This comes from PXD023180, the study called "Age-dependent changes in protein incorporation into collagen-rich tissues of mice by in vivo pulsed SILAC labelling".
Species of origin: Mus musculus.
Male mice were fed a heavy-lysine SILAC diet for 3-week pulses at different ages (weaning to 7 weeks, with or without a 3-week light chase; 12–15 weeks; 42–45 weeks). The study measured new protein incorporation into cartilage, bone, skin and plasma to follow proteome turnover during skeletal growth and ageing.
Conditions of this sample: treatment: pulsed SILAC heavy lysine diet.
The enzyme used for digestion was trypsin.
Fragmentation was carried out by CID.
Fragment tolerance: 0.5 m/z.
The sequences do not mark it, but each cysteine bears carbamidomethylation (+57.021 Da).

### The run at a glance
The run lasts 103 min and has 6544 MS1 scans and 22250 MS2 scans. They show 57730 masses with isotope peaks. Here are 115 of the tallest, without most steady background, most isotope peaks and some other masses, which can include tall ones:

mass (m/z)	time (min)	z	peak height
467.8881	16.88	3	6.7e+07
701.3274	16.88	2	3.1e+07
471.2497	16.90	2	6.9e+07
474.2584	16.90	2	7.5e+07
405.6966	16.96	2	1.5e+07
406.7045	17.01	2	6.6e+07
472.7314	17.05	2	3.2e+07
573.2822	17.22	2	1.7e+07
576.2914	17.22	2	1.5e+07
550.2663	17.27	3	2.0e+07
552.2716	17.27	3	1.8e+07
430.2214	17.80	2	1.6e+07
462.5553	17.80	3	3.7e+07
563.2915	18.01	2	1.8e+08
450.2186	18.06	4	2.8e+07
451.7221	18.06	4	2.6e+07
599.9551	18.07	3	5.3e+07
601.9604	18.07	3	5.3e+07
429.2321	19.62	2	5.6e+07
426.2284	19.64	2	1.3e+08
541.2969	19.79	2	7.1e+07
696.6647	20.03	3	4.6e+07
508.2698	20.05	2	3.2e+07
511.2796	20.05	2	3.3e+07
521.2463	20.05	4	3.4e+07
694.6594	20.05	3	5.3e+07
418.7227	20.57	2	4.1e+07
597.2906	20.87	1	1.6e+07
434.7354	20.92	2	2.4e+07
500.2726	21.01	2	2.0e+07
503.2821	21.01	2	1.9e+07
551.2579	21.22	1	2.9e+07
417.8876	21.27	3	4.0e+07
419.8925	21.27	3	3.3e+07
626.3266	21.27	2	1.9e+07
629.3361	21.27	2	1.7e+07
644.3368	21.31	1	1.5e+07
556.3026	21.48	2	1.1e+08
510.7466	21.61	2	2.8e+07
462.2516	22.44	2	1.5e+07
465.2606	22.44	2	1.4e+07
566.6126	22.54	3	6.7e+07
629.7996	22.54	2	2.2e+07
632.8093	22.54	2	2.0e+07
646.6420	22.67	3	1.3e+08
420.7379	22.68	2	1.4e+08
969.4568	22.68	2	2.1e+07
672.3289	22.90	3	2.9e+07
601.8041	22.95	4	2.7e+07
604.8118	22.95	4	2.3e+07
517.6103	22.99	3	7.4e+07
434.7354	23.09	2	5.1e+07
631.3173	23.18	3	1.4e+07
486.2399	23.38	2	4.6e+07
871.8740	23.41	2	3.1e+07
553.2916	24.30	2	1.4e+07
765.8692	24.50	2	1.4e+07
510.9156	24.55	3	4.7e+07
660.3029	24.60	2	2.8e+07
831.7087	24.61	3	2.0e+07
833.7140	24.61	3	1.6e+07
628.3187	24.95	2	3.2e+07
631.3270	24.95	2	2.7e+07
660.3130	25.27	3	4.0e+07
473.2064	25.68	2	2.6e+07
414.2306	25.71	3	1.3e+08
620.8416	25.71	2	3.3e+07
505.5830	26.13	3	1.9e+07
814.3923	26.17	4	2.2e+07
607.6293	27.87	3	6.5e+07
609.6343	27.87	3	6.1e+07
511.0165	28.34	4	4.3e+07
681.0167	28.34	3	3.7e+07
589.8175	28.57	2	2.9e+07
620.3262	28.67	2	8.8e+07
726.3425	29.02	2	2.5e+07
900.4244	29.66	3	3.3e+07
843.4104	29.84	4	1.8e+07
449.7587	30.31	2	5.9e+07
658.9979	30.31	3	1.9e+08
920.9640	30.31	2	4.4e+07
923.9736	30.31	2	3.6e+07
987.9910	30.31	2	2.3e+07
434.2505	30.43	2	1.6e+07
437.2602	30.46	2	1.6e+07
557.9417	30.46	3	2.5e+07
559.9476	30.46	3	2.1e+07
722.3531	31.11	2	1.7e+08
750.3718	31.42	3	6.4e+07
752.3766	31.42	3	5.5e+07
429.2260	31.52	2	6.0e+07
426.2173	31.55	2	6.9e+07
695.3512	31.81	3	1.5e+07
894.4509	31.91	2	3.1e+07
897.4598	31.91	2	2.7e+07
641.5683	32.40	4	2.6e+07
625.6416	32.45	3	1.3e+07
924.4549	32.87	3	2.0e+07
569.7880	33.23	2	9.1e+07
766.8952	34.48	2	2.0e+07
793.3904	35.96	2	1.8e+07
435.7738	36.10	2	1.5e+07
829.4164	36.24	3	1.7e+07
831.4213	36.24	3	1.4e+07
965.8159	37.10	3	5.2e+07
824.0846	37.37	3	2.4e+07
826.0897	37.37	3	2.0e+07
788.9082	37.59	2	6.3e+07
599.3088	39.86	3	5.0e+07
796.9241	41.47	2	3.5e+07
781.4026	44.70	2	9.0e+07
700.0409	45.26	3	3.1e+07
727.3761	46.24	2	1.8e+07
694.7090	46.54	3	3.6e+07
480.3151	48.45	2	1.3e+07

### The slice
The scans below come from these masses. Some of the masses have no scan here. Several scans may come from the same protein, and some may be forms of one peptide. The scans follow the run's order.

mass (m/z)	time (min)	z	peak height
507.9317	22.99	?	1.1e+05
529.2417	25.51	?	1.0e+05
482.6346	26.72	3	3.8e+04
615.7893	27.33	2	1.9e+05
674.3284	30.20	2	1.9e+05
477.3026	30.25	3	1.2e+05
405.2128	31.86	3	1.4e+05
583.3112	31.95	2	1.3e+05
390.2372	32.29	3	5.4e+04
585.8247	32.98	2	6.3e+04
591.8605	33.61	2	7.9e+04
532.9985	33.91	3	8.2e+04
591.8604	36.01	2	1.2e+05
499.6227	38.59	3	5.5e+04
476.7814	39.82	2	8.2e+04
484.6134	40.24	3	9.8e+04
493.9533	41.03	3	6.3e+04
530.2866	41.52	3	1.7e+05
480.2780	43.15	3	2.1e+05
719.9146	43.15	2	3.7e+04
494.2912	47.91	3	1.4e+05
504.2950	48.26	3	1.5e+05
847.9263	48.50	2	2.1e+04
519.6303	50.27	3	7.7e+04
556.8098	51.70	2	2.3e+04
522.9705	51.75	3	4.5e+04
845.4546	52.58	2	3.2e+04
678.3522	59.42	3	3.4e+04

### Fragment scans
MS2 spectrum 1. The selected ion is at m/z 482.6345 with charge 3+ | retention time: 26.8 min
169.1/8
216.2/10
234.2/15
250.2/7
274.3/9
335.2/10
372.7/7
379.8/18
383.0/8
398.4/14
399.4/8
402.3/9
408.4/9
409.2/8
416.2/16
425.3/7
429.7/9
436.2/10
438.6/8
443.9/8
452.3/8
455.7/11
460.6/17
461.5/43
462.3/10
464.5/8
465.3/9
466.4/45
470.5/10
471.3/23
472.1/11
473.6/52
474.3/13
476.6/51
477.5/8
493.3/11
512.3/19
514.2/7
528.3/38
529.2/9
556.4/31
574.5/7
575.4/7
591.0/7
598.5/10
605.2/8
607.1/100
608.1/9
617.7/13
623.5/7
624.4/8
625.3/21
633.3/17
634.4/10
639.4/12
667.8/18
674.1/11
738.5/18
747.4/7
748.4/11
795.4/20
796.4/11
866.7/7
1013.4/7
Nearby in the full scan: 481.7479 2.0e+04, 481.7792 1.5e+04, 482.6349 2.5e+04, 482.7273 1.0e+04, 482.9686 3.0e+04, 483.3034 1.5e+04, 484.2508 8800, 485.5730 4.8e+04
Putative peptide: VK(+6.02)TPEM(+15.99)IIQK(+6.02)PK(+6.02), 0.75; or VK(+6.02)TP(+15.99)EMIIQK(+6.02)PK(+6.02), 0.25
The site of the modification is ambiguous.
Source protein: AHNAK nucleoprotein (Ahnak, E9Q616)
What each peak is for the first candidate: 250.2 (y2 +PK(+6.02)) | 512.3 (y4 +QK(+6.02)) | 625.3 (y5 +I) | 738.5 (y6 +I) | 556.4 (y9(2+) +PEM(+15.99)) | 607.1 (y10(2+) +T) | 674.1 (y11(2+) +K(+6.02)) | 234.2 (b2 +VK(+6.02)) | 335.2 (b3 +T) | 216.2 (b2-H2O) | 402.3 (b7-H2O(2+)) | 476.6 (prec-H2O(3+))

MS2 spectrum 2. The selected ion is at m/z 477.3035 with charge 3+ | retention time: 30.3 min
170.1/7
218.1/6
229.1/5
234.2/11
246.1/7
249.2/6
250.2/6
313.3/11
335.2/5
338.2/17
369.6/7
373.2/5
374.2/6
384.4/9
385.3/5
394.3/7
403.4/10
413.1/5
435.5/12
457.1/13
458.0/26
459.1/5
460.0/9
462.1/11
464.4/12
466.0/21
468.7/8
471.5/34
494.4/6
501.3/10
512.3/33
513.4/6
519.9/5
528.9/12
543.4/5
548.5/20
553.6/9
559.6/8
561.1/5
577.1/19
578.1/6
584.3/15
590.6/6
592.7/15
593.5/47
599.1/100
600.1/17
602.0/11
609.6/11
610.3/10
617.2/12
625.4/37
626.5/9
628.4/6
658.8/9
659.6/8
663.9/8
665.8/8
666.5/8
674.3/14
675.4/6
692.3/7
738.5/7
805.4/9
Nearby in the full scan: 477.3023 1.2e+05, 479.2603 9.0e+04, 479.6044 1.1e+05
Putative peptide: VK(+6.02)TPEMIIQK(+6.02)PK(+6.02), 0.99
Source protein: AHNAK nucleoprotein (Ahnak, E9Q616)
What each peak is: 384.4 (y3 +K(+6.02)PK(+6.02)) | 512.3 (y4 +Q) | 625.4 (y5 +I) | 313.3 (y5(2+)) | 738.5 (y6 +I) | 435.5 (y7(2+) +M) | 548.5 (y9(2+) +PE) | 599.1 (y10(2+) +T) | 234.2 (b2 +VK(+6.02)) | 335.2 (b3 +T) | 692.3 (b6 +PEM) | 805.4 (b7 +I) | 403.4 (b7(2+)) | 460.0 (b8(2+) +I) | 494.4 (y4-H2O) | 543.4 (b5-H2O) | 674.3 (b6-H2O) | 471.5 (prec-H2O(3+)) | 513.4 (y4 isotope) | 626.5 (y5 isotope)

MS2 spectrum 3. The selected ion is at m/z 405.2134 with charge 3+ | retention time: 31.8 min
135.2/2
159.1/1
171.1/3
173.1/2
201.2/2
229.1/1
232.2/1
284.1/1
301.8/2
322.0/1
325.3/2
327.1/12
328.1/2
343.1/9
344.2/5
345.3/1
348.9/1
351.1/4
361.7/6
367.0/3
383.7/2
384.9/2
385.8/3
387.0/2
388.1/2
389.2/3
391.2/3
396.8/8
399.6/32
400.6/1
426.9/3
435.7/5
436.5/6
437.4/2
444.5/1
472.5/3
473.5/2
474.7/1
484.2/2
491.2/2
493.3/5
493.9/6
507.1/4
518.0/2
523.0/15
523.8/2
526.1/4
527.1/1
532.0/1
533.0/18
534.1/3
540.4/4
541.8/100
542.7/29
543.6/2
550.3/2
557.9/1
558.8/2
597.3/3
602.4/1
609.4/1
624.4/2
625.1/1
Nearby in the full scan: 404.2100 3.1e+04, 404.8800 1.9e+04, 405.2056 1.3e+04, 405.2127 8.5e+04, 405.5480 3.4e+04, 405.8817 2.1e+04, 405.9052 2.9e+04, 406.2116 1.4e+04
Putative peptide: MPDMHFK(+6.02)APK(+6.02), 0.95
Source protein: AHNAK nucleoprotein (Ahnak, E9Q616)
What each peak is: 493.3 (y8(2+)) | 541.8 (y9(2+) +P) | 533.0 (y9-H2O(2+)) | 327.1 (b3-NH3) | 399.6 (prec-H2O(3+))

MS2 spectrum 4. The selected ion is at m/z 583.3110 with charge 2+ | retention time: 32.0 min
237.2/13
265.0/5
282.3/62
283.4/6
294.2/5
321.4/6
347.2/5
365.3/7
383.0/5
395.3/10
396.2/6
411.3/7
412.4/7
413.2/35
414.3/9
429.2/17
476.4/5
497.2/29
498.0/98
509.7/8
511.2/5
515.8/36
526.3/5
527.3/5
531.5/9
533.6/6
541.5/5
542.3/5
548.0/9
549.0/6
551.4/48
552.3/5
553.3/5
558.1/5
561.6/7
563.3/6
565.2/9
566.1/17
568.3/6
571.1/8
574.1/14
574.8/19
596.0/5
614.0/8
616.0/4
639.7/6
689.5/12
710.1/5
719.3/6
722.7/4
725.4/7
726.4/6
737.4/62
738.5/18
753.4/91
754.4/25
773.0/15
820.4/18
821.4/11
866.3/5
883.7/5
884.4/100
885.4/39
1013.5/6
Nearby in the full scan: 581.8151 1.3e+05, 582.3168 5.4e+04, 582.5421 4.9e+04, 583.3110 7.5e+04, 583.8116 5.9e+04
Putative peptide: FK(+6.02)MPEM(+15.99)NIK(+6.02), 0.70; or FK(+6.02)MP(+15.99)EMNIK(+6.02), 0.20; or FK(+6.02)M(+15.99)PEMNIK(+6.02), 0.10
The site of the modification is ambiguous.
Source protein: AHNAK nucleoprotein (Ahnak, E9Q616)
What each peak is for the first candidate: 753.4 (y6) | 884.4 (y7 +M) | 282.3 (b2 +FK(+6.02)) | 413.2 (b3 +M) | 1013.5 (b8) | 265.0 (b2-NH3) | 395.3 (b3-H2O) | 574.1 (prec-H2O(2+)) | 414.3 (b3 isotope) | 754.4 (y6 isotope) | 885.4 (y7 isotope)

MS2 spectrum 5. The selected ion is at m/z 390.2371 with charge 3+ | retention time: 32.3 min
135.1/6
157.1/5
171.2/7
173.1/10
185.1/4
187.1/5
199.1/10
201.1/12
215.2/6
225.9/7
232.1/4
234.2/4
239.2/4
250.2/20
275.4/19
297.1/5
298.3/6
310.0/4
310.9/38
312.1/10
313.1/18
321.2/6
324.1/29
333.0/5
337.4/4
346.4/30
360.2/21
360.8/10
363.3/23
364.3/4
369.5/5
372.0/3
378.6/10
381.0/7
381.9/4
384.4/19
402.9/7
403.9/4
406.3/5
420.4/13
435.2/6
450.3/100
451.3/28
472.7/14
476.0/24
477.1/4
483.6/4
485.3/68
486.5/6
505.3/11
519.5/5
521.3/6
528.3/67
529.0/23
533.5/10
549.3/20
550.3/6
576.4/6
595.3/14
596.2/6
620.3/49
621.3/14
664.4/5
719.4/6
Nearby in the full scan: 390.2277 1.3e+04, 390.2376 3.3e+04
Putative peptide: VK(+6.02)GDVDVSLPK(+6.02), 0.99
Source protein: AHNAK nucleoprotein (Ahnak, E9Q616)
What each peak is: 250.2 (y2 +PK(+6.02)) | 363.3 (y3 +L) | 450.3 (y4 +S) | 549.3 (y5 +V) | 275.4 (y5(2+)) | 664.4 (y6 +D) | 234.2 (b2 +VK(+6.02)) | 406.3 (b4 +GD) | 505.3 (b5 +V) | 620.3 (b6 +D) | 310.9 (b6(2+)) | 719.4 (b7 +V) | 360.2 (b7(2+)) | 135.1 (y1-H2O) | 384.4 (prec-H2O(3+)) | 364.3 (y3 isotope) | 451.3 (y4 isotope) | 550.3 (y5 isotope) | 621.3 (b6 isotope)

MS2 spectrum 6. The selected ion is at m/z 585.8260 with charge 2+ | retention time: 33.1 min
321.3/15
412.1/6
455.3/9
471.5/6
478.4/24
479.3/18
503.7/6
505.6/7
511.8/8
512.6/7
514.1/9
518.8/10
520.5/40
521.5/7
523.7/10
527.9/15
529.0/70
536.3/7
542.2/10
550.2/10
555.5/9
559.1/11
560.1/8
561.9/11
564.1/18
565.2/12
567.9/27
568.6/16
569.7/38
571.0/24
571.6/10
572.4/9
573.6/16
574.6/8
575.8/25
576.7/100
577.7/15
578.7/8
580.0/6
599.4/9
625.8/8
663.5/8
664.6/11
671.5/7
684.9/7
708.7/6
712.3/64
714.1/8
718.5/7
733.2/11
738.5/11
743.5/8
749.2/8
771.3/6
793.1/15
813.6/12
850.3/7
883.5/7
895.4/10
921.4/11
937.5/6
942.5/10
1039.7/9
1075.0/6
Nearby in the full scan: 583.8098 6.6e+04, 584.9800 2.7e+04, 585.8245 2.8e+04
Putative peptide: MPEMNIK(+6.02)APK(+6.02), 0.99
Source protein: AHNAK nucleoprotein (Ahnak, E9Q616)
What each peak is: 321.3 (y3 +APK(+6.02)) | 455.3 (y4 +K(+6.02)) | 568.6 (y5 +I) | 813.6 (y7 +MN) | 942.5 (y8 +E) | 1039.7 (y9 +P) | 520.5 (y9(2+)) | 850.3 (b7) | 921.4 (b8 +A) | 576.7 (prec-H2O(2+))

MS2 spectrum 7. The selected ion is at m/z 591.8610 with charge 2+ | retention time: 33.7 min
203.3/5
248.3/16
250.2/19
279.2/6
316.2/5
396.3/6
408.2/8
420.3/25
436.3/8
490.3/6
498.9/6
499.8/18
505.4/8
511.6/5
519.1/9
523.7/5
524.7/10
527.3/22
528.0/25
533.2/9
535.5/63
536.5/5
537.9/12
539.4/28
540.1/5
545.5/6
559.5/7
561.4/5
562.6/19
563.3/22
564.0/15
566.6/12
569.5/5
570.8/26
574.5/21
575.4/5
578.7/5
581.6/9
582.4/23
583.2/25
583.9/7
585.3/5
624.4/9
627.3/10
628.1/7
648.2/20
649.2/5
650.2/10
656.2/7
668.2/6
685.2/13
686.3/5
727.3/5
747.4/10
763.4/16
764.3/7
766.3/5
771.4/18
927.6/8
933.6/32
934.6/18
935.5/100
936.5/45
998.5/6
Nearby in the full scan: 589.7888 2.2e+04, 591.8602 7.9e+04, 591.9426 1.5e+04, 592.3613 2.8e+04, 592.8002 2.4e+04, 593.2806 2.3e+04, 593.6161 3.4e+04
Putative peptide: IK(+6.02)GDIDVSVPK(+6.02), 0.99
Source protein: AHNAK nucleoprotein (Ahnak, E9Q616)
What each peak is: 250.2 (y2 +PK(+6.02)) | 436.3 (y4 +SV) | 535.5 (y5 +V) | 763.4 (y7 +ID) | 935.5 (y9 +GD) | 248.3 (b2 +IK(+6.02)) | 420.3 (b4 +GD) | 747.4 (b7 +IDV) | 933.6 (b9 +SV) | 505.4 (a5) | 536.5 (y5 isotope) | 764.3 (y7 isotope) | 934.6 (b9 isotope) | 936.5 (y9 isotope)

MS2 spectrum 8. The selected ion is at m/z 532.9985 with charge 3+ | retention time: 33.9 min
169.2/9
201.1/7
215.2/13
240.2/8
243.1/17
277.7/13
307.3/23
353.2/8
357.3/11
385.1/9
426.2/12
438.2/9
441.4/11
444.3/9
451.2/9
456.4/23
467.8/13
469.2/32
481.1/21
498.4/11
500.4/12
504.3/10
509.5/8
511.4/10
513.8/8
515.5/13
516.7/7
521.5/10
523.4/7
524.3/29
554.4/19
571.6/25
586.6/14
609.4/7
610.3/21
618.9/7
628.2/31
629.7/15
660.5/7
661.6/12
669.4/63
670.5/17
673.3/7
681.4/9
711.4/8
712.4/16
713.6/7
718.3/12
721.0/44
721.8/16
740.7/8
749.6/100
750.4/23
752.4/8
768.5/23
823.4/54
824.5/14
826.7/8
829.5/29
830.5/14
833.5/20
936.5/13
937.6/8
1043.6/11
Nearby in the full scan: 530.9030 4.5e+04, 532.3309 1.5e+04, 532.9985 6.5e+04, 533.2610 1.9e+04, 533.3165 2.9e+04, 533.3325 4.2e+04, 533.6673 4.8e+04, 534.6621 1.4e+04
Putative peptide: VGGEIK(+6.02)APAVDIK(+6.02)GPK(+6.02), 0.99
Source protein: AHNAK nucleoprotein (Ahnak, E9Q616)
What each peak is: 307.3 (y3 +GPK(+6.02)) | 441.4 (y4 +K(+6.02)) | 554.4 (y5 +I) | 277.7 (y5(2+)) | 669.4 (y6 +D) | 768.5 (y7 +V) | 385.1 (y7(2+)) | 936.5 (y9 +PA) | 469.2 (y9(2+)) | 504.3 (y10(2+) +A) | 571.6 (y11(2+) +K(+6.02)) | 628.2 (y12(2+) +I) | 721.0 (y14(2+) +GE) | 481.1 (y14(3+)) | 749.6 (y15(2+) +G) | 661.6 (b7) | 829.5 (b9 +PA) | 1043.6 (b11 +VD) | 618.9 (y12-H2O(2+)) | 438.2 (b5-H2O) | 670.5 (y6 isotope) | 830.5 (b9 isotope) | 937.6 (y9 isotope)

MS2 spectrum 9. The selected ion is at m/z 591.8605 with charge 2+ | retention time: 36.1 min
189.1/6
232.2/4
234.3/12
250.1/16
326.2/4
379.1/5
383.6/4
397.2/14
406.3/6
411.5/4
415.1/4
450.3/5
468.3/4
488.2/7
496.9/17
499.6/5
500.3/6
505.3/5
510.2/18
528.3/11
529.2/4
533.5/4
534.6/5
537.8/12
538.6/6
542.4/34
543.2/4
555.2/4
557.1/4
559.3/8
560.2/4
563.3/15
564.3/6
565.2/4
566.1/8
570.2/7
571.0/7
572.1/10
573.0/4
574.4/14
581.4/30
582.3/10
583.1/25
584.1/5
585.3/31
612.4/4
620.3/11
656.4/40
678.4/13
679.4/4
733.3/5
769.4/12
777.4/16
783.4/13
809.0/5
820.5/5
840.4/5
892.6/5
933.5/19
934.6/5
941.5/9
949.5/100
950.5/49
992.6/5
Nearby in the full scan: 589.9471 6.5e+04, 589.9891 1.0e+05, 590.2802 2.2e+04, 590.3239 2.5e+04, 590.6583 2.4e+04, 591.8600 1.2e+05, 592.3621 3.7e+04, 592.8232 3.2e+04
Putative peptide: VK(+6.02)GDVDISLPK(+6.02), 0.99
Source protein: AHNAK nucleoprotein (Ahnak, E9Q616)
What each peak is: 250.1 (y2 +PK(+6.02)) | 450.3 (y4 +SL) | 563.3 (y5 +I) | 678.4 (y6 +D) | 777.4 (y7 +V) | 892.6 (y8 +D) | 949.5 (y9 +G) | 542.4 (y10(2+) +K(+6.02)) | 234.3 (b2 +VK(+6.02)) | 406.3 (b4 +GD) | 505.3 (b5 +V) | 620.3 (b6 +D) | 733.3 (b7 +I) | 820.5 (b8 +S) | 933.5 (b9 +L) | 232.2 (y2-H2O) | 488.2 (b5-NH3) | 583.1 (prec-H2O(2+)) | 564.3 (y5 isotope) | 679.4 (y6 isotope) | 934.6 (b9 isotope) | 950.5 (y9 isotope)

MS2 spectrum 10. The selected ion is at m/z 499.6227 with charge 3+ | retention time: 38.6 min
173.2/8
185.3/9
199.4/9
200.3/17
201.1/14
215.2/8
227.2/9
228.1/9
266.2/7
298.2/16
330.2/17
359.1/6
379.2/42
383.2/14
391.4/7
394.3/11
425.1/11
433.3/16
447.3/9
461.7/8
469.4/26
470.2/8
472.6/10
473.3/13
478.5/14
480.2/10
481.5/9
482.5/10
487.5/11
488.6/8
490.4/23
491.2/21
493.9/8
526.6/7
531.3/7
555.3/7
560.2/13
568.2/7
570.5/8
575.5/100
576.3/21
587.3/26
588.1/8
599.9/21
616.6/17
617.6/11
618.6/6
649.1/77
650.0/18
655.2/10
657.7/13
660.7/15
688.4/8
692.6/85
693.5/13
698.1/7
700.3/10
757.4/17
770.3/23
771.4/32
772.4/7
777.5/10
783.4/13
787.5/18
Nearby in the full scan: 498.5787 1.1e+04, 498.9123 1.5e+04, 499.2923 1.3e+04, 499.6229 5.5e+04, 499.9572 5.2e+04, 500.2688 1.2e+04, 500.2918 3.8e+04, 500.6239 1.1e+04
Putative peptide: ISM(+15.99)PDVGLNLK(+6.02)GPK(+6.02), 0.50
Source protein: AHNAK nucleoprotein (Ahnak, E9Q616), if the peptide is right
What each peak is: 391.4 (y7(2+)) | 469.4 (y9(2+) +VG) | 575.5 (y11(2+) +PD) | 649.1 (y12(2+) +M(+15.99)) | 692.6 (y13(2+) +S) | 560.2 (b5) | 472.6 (b9(2+)) | 173.2 (a2) | 330.2 (b3-H2O or b6(2+)) | 493.9 (prec-H2O(3+))

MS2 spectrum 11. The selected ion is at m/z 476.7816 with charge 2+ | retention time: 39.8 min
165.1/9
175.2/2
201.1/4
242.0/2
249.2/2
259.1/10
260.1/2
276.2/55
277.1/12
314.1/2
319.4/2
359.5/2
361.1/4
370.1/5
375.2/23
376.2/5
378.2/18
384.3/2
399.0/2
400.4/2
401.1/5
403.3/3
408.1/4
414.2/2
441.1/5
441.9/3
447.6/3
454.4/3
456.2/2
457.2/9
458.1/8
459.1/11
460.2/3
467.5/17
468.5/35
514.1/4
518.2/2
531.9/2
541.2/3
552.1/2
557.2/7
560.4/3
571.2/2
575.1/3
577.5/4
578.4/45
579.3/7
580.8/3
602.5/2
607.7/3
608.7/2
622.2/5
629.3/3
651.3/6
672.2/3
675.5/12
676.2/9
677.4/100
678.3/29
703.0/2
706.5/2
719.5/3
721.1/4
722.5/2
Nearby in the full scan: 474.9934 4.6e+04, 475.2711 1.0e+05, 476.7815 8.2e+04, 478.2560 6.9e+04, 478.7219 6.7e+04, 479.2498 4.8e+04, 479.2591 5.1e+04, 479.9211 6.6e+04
Putative peptide: FQVTVPGAK(+6.02), 0.99
Source protein: AHNAK nucleoprotein (Ahnak, E9Q616)
What each peak is: 378.2 (y4) | 578.4 (y6 +TV) | 677.4 (y7 +V) | 276.2 (b2 +FQ) | 375.2 (b3 +V) | 560.4 (y6-H2O) | 259.1 (b2-NH3) | 459.1 (b4-NH3) | 467.5 (prec-H2O(2+)) | 376.2 (b3 isotope) | 579.3 (y6 isotope) | 678.3 (y7 isotope)

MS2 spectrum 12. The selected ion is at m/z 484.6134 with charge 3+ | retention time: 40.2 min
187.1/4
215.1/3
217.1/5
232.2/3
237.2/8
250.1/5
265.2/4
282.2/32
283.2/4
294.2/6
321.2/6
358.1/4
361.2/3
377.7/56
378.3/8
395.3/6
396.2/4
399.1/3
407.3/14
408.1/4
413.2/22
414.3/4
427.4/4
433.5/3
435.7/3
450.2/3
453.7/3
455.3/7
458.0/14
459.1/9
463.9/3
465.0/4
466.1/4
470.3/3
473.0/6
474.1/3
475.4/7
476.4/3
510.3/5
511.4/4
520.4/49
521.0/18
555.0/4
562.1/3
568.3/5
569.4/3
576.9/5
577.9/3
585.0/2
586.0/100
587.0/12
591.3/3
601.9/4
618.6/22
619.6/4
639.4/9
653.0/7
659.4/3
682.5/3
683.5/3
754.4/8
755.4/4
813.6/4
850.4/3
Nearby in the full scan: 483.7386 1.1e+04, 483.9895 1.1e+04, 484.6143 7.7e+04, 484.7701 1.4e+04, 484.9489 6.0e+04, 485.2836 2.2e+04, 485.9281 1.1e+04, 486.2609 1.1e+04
Against scan 6, this peptide measures about 281.18 Da heavier. The peaks in common include scan 6's y3, y4, y7 and y9(2+).
Putative peptide: FK(+6.02)MPEMNIK(+6.02)APK(+6.02), 0.99
Source protein: AHNAK nucleoprotein (Ahnak, E9Q616)
What each peak is: 250.1 (y2 +PK(+6.02)) | 321.2 (y3 +A) | 455.3 (y4 +K(+6.02)) | 682.5 (y6 +NI) | 813.6 (y7 +M) | 407.3 (y7(2+)) | 520.4 (y9(2+) +PE) | 586.0 (y10(2+) +M) | 653.0 (y11(2+) +K(+6.02)) | 282.2 (b2 +FK(+6.02)) | 413.2 (b3 +M) | 510.3 (b4 +P) | 639.4 (b5 +E) | 232.2 (y2-H2O) | 265.2 (b2-NH3) | 395.3 (b3-H2O) | 414.3 (b3 isotope)

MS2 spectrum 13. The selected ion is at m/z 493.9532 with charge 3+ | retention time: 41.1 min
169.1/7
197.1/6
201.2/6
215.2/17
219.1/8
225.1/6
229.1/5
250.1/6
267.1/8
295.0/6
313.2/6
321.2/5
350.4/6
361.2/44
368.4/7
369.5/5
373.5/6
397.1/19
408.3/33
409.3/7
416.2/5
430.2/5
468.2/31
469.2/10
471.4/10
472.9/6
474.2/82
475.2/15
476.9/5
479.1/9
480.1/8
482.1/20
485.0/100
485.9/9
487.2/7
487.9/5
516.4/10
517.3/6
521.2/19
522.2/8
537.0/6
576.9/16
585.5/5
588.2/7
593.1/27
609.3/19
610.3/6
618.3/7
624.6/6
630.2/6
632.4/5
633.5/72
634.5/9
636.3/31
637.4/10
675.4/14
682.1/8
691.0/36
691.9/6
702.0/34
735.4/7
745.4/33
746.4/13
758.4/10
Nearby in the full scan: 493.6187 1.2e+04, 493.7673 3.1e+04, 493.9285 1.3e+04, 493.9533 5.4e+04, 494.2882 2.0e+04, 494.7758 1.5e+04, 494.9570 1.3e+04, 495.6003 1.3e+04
Putative peptide: VDLK(+6.02)GPEVDISAPK(+6.02), 0.99
Source protein: AHNAK nucleoprotein (Ahnak, E9Q616)
What each peak is: 250.1 (y2 +PK(+6.02)) | 321.2 (y3 +A) | 408.3 (y4 +S) | 521.2 (y5 +I) | 636.3 (y6 +D) | 735.4 (y7 +V) | 368.4 (y7(2+)) | 576.9 (y11(2+)) | 633.5 (y12(2+) +L) | 691.0 (y13(2+) +D) | 215.2 (b2 +VD) | 745.4 (b7) | 537.0 (b10(2+) +VDI) | 618.3 (y6-H2O) | 197.1 (b2-H2O) | 471.4 (b9-H2O(2+)) | 409.3 (y4 isotope) | 522.2 (y5 isotope) | 637.4 (y6 isotope) | 746.4 (b7 isotope)

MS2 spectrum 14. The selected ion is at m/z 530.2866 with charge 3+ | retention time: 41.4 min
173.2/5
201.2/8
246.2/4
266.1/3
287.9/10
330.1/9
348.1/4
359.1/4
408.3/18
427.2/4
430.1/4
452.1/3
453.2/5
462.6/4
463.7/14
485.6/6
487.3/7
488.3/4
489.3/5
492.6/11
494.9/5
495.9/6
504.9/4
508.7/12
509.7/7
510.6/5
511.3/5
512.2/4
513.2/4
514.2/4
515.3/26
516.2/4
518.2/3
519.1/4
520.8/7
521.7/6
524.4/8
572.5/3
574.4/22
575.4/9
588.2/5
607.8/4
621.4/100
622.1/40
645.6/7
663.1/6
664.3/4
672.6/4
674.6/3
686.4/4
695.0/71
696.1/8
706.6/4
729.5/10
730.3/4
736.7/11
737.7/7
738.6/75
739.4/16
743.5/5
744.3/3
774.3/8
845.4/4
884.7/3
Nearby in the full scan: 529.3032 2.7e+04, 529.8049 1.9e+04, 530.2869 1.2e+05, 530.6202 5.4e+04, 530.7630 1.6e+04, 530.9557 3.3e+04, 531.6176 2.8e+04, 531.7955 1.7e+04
Putative peptide: ISM(+15.99)PDVDLNFK(+6.02)GPK(+6.02), 0.99
Source protein: AHNAK nucleoprotein (Ahnak, E9Q616)
What each peak is: 408.3 (y7(2+)) | 515.3 (y9(2+) +VD) | 621.4 (y11(2+) +PD) | 695.0 (y12(2+) +M(+15.99)) | 463.7 (y12(3+)) | 738.6 (y13(2+) +S) | 201.2 (b2 +IS) | 348.1 (b3 +M(+15.99)) | 774.3 (b7) | 729.5 (y13-H2O(2+)) | 427.2 (b4-H2O) | 173.2 (a2) | 330.1 (b3-H2O or b6(2+)) | 492.6 (y13(3+) or b9-H2O(2+))

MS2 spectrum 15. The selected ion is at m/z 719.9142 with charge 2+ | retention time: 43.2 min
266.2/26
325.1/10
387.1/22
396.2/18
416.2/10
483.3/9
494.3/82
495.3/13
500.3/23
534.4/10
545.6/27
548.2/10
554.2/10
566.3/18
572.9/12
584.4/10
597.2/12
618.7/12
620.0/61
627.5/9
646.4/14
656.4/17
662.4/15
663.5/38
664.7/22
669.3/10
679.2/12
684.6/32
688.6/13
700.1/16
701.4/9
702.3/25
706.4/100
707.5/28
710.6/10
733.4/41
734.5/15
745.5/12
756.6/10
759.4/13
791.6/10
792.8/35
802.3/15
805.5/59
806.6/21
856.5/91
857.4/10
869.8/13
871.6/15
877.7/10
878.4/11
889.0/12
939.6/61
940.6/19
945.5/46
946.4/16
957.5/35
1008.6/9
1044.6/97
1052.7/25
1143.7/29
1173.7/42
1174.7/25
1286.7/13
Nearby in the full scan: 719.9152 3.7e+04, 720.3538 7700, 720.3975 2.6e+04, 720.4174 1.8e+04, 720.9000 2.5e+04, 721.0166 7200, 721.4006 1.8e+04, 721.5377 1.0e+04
Putative peptide: AEGEIK(+6.02)VPDVELK(+6.02), 0.99
Source protein: AHNAK nucleoprotein (Ahnak, E9Q616)
What each peak is: 266.2 (y2 +LK(+6.02)) | 494.3 (y4 +VE) | 706.4 (y6 +PD) | 805.5 (y7 +V) | 939.6 (y8 +K(+6.02)) | 1052.7 (y9 +I) | 620.0 (y11(2+) +GE) | 684.6 (y12(2+) +E) | 387.1 (b4) | 500.3 (b5 +I) | 733.4 (b7 +K(+6.02)V) | 945.5 (b9 +PD) | 1044.6 (b10 +V) | 1173.7 (b11 +E) | 1286.7 (b12 +L) | 495.3 (y4 isotope) | 707.5 (y6 isotope) | 734.5 (b7 isotope) | 806.6 (y7 isotope) | 940.6 (y8 isotope) | 946.4 (b9 isotope) | 1174.7 (b11 isotope)

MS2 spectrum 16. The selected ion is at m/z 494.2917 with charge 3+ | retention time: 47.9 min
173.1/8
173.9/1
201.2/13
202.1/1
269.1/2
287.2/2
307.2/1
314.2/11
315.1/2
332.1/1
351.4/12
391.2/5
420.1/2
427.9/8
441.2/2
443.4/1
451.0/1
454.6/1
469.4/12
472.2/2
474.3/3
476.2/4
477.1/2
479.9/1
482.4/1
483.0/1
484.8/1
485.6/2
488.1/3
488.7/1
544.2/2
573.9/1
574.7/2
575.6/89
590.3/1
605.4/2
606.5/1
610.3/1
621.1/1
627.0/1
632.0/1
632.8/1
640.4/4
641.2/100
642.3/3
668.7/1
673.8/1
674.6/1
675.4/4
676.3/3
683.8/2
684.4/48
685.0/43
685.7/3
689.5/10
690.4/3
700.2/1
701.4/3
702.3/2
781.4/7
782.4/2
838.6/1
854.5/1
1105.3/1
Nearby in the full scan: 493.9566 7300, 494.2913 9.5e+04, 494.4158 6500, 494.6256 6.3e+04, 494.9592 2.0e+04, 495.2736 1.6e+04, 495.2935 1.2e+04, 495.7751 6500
Putative peptide: ISMPDVGLNLK(+6.02)GPK(+6.02), 0.99
Source protein: AHNAK nucleoprotein (Ahnak, E9Q616)
What each peak is: 781.4 (y7) | 391.2 (y7(2+)) | 420.1 (y8(2+) +G) | 469.4 (y9(2+) +V) | 575.6 (y11(2+) +PD) | 641.2 (y12(2+) +M) | 427.9 (y12(3+)) | 684.4 (y13(2+) +S) | 201.2 (b2 +IS) | 675.4 (y13-H2O(2+)) | 314.2 (b3-H2O) | 173.1 (a2) | 782.4 (y7 isotope)

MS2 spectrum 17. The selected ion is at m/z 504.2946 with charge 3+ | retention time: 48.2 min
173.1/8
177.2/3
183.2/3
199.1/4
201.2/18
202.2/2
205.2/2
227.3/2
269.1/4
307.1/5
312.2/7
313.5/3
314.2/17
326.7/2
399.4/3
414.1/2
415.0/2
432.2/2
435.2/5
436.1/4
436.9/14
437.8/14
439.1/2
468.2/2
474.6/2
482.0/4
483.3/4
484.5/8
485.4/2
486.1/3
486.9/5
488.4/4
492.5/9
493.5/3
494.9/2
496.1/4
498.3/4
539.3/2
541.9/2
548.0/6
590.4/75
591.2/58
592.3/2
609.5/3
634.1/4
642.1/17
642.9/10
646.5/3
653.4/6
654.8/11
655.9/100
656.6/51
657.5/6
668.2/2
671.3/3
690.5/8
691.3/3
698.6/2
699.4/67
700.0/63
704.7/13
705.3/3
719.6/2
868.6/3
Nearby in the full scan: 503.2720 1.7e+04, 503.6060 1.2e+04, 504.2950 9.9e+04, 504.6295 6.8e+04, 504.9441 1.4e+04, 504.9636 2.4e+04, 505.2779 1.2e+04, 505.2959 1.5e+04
Putative peptide: ISMPDVSLNLK(+6.02)GPK(+6.02), 0.99
Source protein: AHNAK nucleoprotein (Ahnak, E9Q616)
What each peak is: 307.1 (y3 +GPK(+6.02)) | 868.6 (y8) | 484.5 (y9(2+) +V) | 590.4 (y11(2+) +PD) | 655.9 (y12(2+) +M) | 437.8 (y12(3+)) | 699.4 (y13(2+) +S) | 201.2 (b2 +IS) | 314.2 (b3-H2O) | 173.1 (a2)

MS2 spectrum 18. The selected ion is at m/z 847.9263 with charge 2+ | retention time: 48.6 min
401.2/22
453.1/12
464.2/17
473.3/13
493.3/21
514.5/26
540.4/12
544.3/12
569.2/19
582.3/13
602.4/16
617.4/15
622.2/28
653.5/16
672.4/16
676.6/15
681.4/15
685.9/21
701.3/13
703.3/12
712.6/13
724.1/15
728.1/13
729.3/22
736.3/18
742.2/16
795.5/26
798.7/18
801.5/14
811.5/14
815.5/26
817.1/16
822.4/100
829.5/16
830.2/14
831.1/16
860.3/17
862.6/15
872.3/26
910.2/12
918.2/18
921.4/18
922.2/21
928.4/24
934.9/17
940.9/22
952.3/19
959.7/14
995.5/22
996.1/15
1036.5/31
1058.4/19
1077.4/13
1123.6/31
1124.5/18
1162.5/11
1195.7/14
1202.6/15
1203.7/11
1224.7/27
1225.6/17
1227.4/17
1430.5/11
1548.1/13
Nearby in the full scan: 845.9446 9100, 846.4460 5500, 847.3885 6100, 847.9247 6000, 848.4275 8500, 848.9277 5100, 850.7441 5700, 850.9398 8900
Putative peptide: LDIETSDVSLEGPEGK(+6.02), 0.90
Source protein: AHNAK nucleoprotein (Ahnak, E9Q616)
What each peak is: 493.3 (y5) | 622.2 (y6 +E) | 822.4 (y8 +SL) | 921.4 (y9 +V) | 1036.5 (y10 +D) | 1123.6 (y11 +S) | 1224.7 (y12 +T) | 1202.6 (b11) | 453.1 (b4-H2O) | 544.3 (a5) | 1124.5 (y11 isotope) | 1203.7 (b11 isotope) | 1225.6 (y12 isotope)

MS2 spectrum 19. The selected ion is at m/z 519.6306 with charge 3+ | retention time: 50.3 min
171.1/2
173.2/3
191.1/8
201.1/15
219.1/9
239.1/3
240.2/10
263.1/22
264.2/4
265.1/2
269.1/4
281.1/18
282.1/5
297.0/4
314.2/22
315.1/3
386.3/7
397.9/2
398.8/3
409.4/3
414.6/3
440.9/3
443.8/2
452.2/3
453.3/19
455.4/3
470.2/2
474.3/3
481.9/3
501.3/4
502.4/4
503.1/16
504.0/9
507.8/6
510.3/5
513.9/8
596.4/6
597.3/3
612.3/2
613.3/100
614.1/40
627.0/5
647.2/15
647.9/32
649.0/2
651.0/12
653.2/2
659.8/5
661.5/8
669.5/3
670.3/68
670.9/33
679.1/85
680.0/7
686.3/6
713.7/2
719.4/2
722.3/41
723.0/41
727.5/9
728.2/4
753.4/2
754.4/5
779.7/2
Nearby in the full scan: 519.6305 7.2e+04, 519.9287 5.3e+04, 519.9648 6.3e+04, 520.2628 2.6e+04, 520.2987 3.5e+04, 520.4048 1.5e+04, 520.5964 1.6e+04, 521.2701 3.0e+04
Putative peptide: ISMPEIDLNLK(+6.02)GSK(+6.02), 0.99
Source protein: AHNAK nucleoprotein (Ahnak, E9Q616)
What each peak is: 240.2 (y2 +SK(+6.02)) | 386.3 (y7(2+)) | 613.3 (y11(2+)) | 679.1 (y12(2+) +M) | 453.3 (y12(3+)) | 722.3 (y13(2+) +S) | 201.1 (b2 +IS) | 314.2 (b3-H2O) | 173.2 (a2)

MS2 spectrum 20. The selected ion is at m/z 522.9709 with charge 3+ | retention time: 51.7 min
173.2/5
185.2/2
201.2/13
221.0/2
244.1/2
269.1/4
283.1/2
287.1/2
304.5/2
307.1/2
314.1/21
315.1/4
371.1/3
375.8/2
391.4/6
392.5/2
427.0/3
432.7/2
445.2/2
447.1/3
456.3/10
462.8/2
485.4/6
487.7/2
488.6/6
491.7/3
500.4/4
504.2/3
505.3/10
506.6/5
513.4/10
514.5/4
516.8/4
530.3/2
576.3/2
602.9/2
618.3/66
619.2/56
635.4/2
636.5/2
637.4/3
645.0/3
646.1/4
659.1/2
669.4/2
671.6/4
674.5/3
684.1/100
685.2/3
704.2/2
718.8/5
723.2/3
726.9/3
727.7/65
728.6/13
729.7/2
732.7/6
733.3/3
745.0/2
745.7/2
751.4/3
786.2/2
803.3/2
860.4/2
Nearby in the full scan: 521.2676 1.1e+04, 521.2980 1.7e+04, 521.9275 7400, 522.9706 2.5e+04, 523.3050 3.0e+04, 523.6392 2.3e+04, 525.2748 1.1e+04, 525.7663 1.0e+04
Putative peptide: ISMPEIDLNLK(+6.02)GPK(+6.02), 0.99
Source protein: AHNAK nucleoprotein (Ahnak, E9Q616)
What each peak is: 307.1 (y3 +GPK(+6.02)) | 391.4 (y7(2+)) | 505.3 (y9(2+) +ID) | 618.3 (y11(2+) +PE) | 684.1 (y12(2+) +M) | 456.3 (y12(3+)) | 727.7 (y13(2+) +S) | 201.2 (b2 +IS) | 314.1 (b3-H2O) | 173.2 (a2)

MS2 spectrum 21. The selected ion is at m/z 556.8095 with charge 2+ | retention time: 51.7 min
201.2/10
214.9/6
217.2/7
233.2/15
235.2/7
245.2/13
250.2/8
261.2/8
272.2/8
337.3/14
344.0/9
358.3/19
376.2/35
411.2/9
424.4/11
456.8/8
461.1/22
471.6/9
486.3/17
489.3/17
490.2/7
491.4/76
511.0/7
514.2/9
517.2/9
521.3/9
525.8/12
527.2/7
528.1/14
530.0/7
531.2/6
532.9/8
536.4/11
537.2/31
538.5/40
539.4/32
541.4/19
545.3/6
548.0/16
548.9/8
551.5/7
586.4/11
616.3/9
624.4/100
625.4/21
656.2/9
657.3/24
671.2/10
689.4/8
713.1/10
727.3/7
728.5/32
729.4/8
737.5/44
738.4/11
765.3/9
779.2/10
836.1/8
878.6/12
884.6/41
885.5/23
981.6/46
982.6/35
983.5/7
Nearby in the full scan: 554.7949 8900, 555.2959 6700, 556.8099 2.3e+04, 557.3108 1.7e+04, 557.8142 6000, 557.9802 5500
Putative peptide: MPFLSISSPK(+6.02), 0.99
Source protein: AHNAK nucleoprotein (Ahnak, E9Q616)
What each peak is: 250.2 (y2 +PK(+6.02)) | 337.3 (y3 +S) | 424.4 (y4 +S) | 537.2 (y5 +I) | 624.4 (y6 +S) | 737.5 (y7 +L) | 884.6 (y8 +F) | 981.6 (y9 +P) | 491.4 (y9(2+)) | 376.2 (b3 +MPF) | 489.3 (b4 +L) | 689.4 (b6 +SI) | 233.2 (y2-NH3) | 358.3 (b3-H2O) | 201.2 (a2) | 548.0 (prec-H2O(2+)) | 490.2 (b4 isotope) | 625.4 (y6 isotope) | 738.4 (y7 isotope) | 885.5 (y8 isotope) | 982.6 (y9 isotope)

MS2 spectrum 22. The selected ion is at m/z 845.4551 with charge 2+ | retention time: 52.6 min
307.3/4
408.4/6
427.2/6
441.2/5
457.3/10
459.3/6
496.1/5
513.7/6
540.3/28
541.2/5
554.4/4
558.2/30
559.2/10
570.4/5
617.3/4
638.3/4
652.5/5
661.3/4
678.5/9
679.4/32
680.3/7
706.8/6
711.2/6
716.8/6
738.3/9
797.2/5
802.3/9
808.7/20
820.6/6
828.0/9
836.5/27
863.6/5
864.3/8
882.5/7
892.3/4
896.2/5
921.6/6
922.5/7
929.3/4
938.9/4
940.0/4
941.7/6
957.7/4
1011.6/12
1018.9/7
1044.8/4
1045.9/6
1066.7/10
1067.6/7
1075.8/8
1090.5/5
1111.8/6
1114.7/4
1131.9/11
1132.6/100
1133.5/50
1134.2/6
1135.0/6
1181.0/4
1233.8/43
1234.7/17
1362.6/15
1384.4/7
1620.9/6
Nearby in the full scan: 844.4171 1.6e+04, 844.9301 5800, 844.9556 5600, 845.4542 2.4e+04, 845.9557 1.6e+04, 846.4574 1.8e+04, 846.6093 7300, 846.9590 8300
Putative peptide: VDIETPNLEGTLTGPK(+6.02), 0.99
Source protein: AHNAK nucleoprotein (Ahnak, E9Q616)
What each peak is: 307.3 (y3 +GPK(+6.02)) | 408.4 (y4 +T) | 679.4 (y7 +GTL) | 808.7 (y8 +E) | 921.6 (y9 +L) | 1132.6 (y11 +PN) | 1233.8 (y12 +T) | 1362.6 (y13 +E) | 738.3 (y14(2+) +I) | 457.3 (b4) | 558.2 (b5 +T) | 882.5 (b8 +PNL) | 1011.6 (b9 +E) | 661.3 (y7-H2O) | 1114.7 (y11-H2O) | 540.3 (b5-H2O) | 836.5 (prec-H2O(2+)) | 541.2 (b5-H2O isotope) | 559.2 (b5 isotope) | 680.3 (y7 isotope) | 1133.5 (y11 isotope) | 1234.7 (y12 isotope)

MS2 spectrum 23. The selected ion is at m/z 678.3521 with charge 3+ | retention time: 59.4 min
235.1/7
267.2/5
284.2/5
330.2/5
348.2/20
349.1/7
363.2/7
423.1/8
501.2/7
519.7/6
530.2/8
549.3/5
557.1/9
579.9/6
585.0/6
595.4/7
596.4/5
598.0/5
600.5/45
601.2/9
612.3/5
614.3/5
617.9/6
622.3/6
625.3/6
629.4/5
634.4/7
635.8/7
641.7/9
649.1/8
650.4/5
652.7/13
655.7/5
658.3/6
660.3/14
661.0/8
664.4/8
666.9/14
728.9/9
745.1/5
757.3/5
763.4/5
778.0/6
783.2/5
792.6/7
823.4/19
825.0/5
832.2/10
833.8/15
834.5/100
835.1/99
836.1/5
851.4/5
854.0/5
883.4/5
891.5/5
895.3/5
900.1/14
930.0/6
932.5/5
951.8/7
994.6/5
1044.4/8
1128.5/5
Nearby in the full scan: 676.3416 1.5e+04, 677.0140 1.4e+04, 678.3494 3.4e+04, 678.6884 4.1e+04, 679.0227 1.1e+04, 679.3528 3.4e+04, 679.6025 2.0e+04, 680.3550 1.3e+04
Putative peptide: FSMPGFK(+6.02)GEGPEVDVSLPK(+6.02), 0.99
Source protein: AHNAK nucleoprotein (Ahnak, E9Q616)
What each peak is: 363.2 (y3 +LPK(+6.02)) | 549.3 (y5 +VS) | 664.4 (y6 +D) | 763.4 (y7 +V) | 834.5 (y16(2+)) | 557.1 (y16(3+)) | 900.1 (y17(2+) +M) | 600.5 (y17(3+)) | 235.1 (b2 +FS) | 1044.4 (b10) | 635.8 (b12(2+) +PE) | 348.2 (b3-H2O)

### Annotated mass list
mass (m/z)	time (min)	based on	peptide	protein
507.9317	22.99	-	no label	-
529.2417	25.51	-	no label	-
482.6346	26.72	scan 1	VK(+6.02)TPEM(+15.99)IIQK(+6.02)PK(+6.02) (site uncertain)	Ahnak
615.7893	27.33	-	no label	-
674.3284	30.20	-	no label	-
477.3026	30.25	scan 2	VK(+6.02)TPEMIIQK(+6.02)PK(+6.02)	Ahnak
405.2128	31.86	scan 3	MPDMHFK(+6.02)APK(+6.02)	Ahnak
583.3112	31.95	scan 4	FK(+6.02)MPEM(+15.99)NIK(+6.02) (site uncertain)	Ahnak
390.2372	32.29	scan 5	VK(+6.02)GDVDVSLPK(+6.02)	Ahnak
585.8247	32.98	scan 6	MPEMNIK(+6.02)APK(+6.02)	Ahnak
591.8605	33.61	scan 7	IK(+6.02)GDIDVSVPK(+6.02)	Ahnak
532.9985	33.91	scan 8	VGGEIK(+6.02)APAVDIK(+6.02)GPK(+6.02)	Ahnak
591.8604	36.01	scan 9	VK(+6.02)GDVDISLPK(+6.02)	Ahnak
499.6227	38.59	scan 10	ISM(+15.99)PDVGLNLK(+6.02)GPK(+6.02) (only a guess)	Ahnak, if the peptide is right
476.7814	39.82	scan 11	FQVTVPGAK(+6.02)	Ahnak
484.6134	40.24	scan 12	FK(+6.02)MPEMNIK(+6.02)APK(+6.02)	Ahnak
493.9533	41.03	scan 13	VDLK(+6.02)GPEVDISAPK(+6.02)	Ahnak
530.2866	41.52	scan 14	ISM(+15.99)PDVDLNFK(+6.02)GPK(+6.02)	Ahnak
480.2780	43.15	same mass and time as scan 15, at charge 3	AEGEIK(+6.02)VPDVELK(+6.02)	Ahnak
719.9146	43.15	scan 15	AEGEIK(+6.02)VPDVELK(+6.02)	Ahnak
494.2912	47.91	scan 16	ISMPDVGLNLK(+6.02)GPK(+6.02)	Ahnak
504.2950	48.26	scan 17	ISMPDVSLNLK(+6.02)GPK(+6.02)	Ahnak
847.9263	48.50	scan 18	LDIETSDVSLEGPEGK(+6.02)	Ahnak
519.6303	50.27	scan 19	ISMPEIDLNLK(+6.02)GSK(+6.02)	Ahnak
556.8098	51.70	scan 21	MPFLSISSPK(+6.02)	Ahnak
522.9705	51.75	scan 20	ISMPEIDLNLK(+6.02)GPK(+6.02)	Ahnak
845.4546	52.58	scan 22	VDIETPNLEGTLTGPK(+6.02)	Ahnak
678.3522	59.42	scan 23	FSMPGFK(+6.02)GEGPEVDVSLPK(+6.02)	Ahnak

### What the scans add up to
- Scans 1, 2, 3, 4, 5, 6, 7, 8, 9, 11, 12, 13, 14, 15, 16, 17, 18, 19, 20, 21, 22 and 23: 21 peptides of AHNAK nucleoprotein (Ahnak, E9Q616). These scans cover residues 246-254, 494-505, 547-562, 842-854, 935-944, 1161-1176, 1184-1193, 1308-1319, 1332-1342, 1572-1585, 1597-1612, 1698-1711, 1893-1906, 2310-2320, 2451-2461, 3021-3034, 3055-3068, 3133-3142, 3338-3356 and 4035-4048 of its 5656 residues. Scan 10 may belong here too.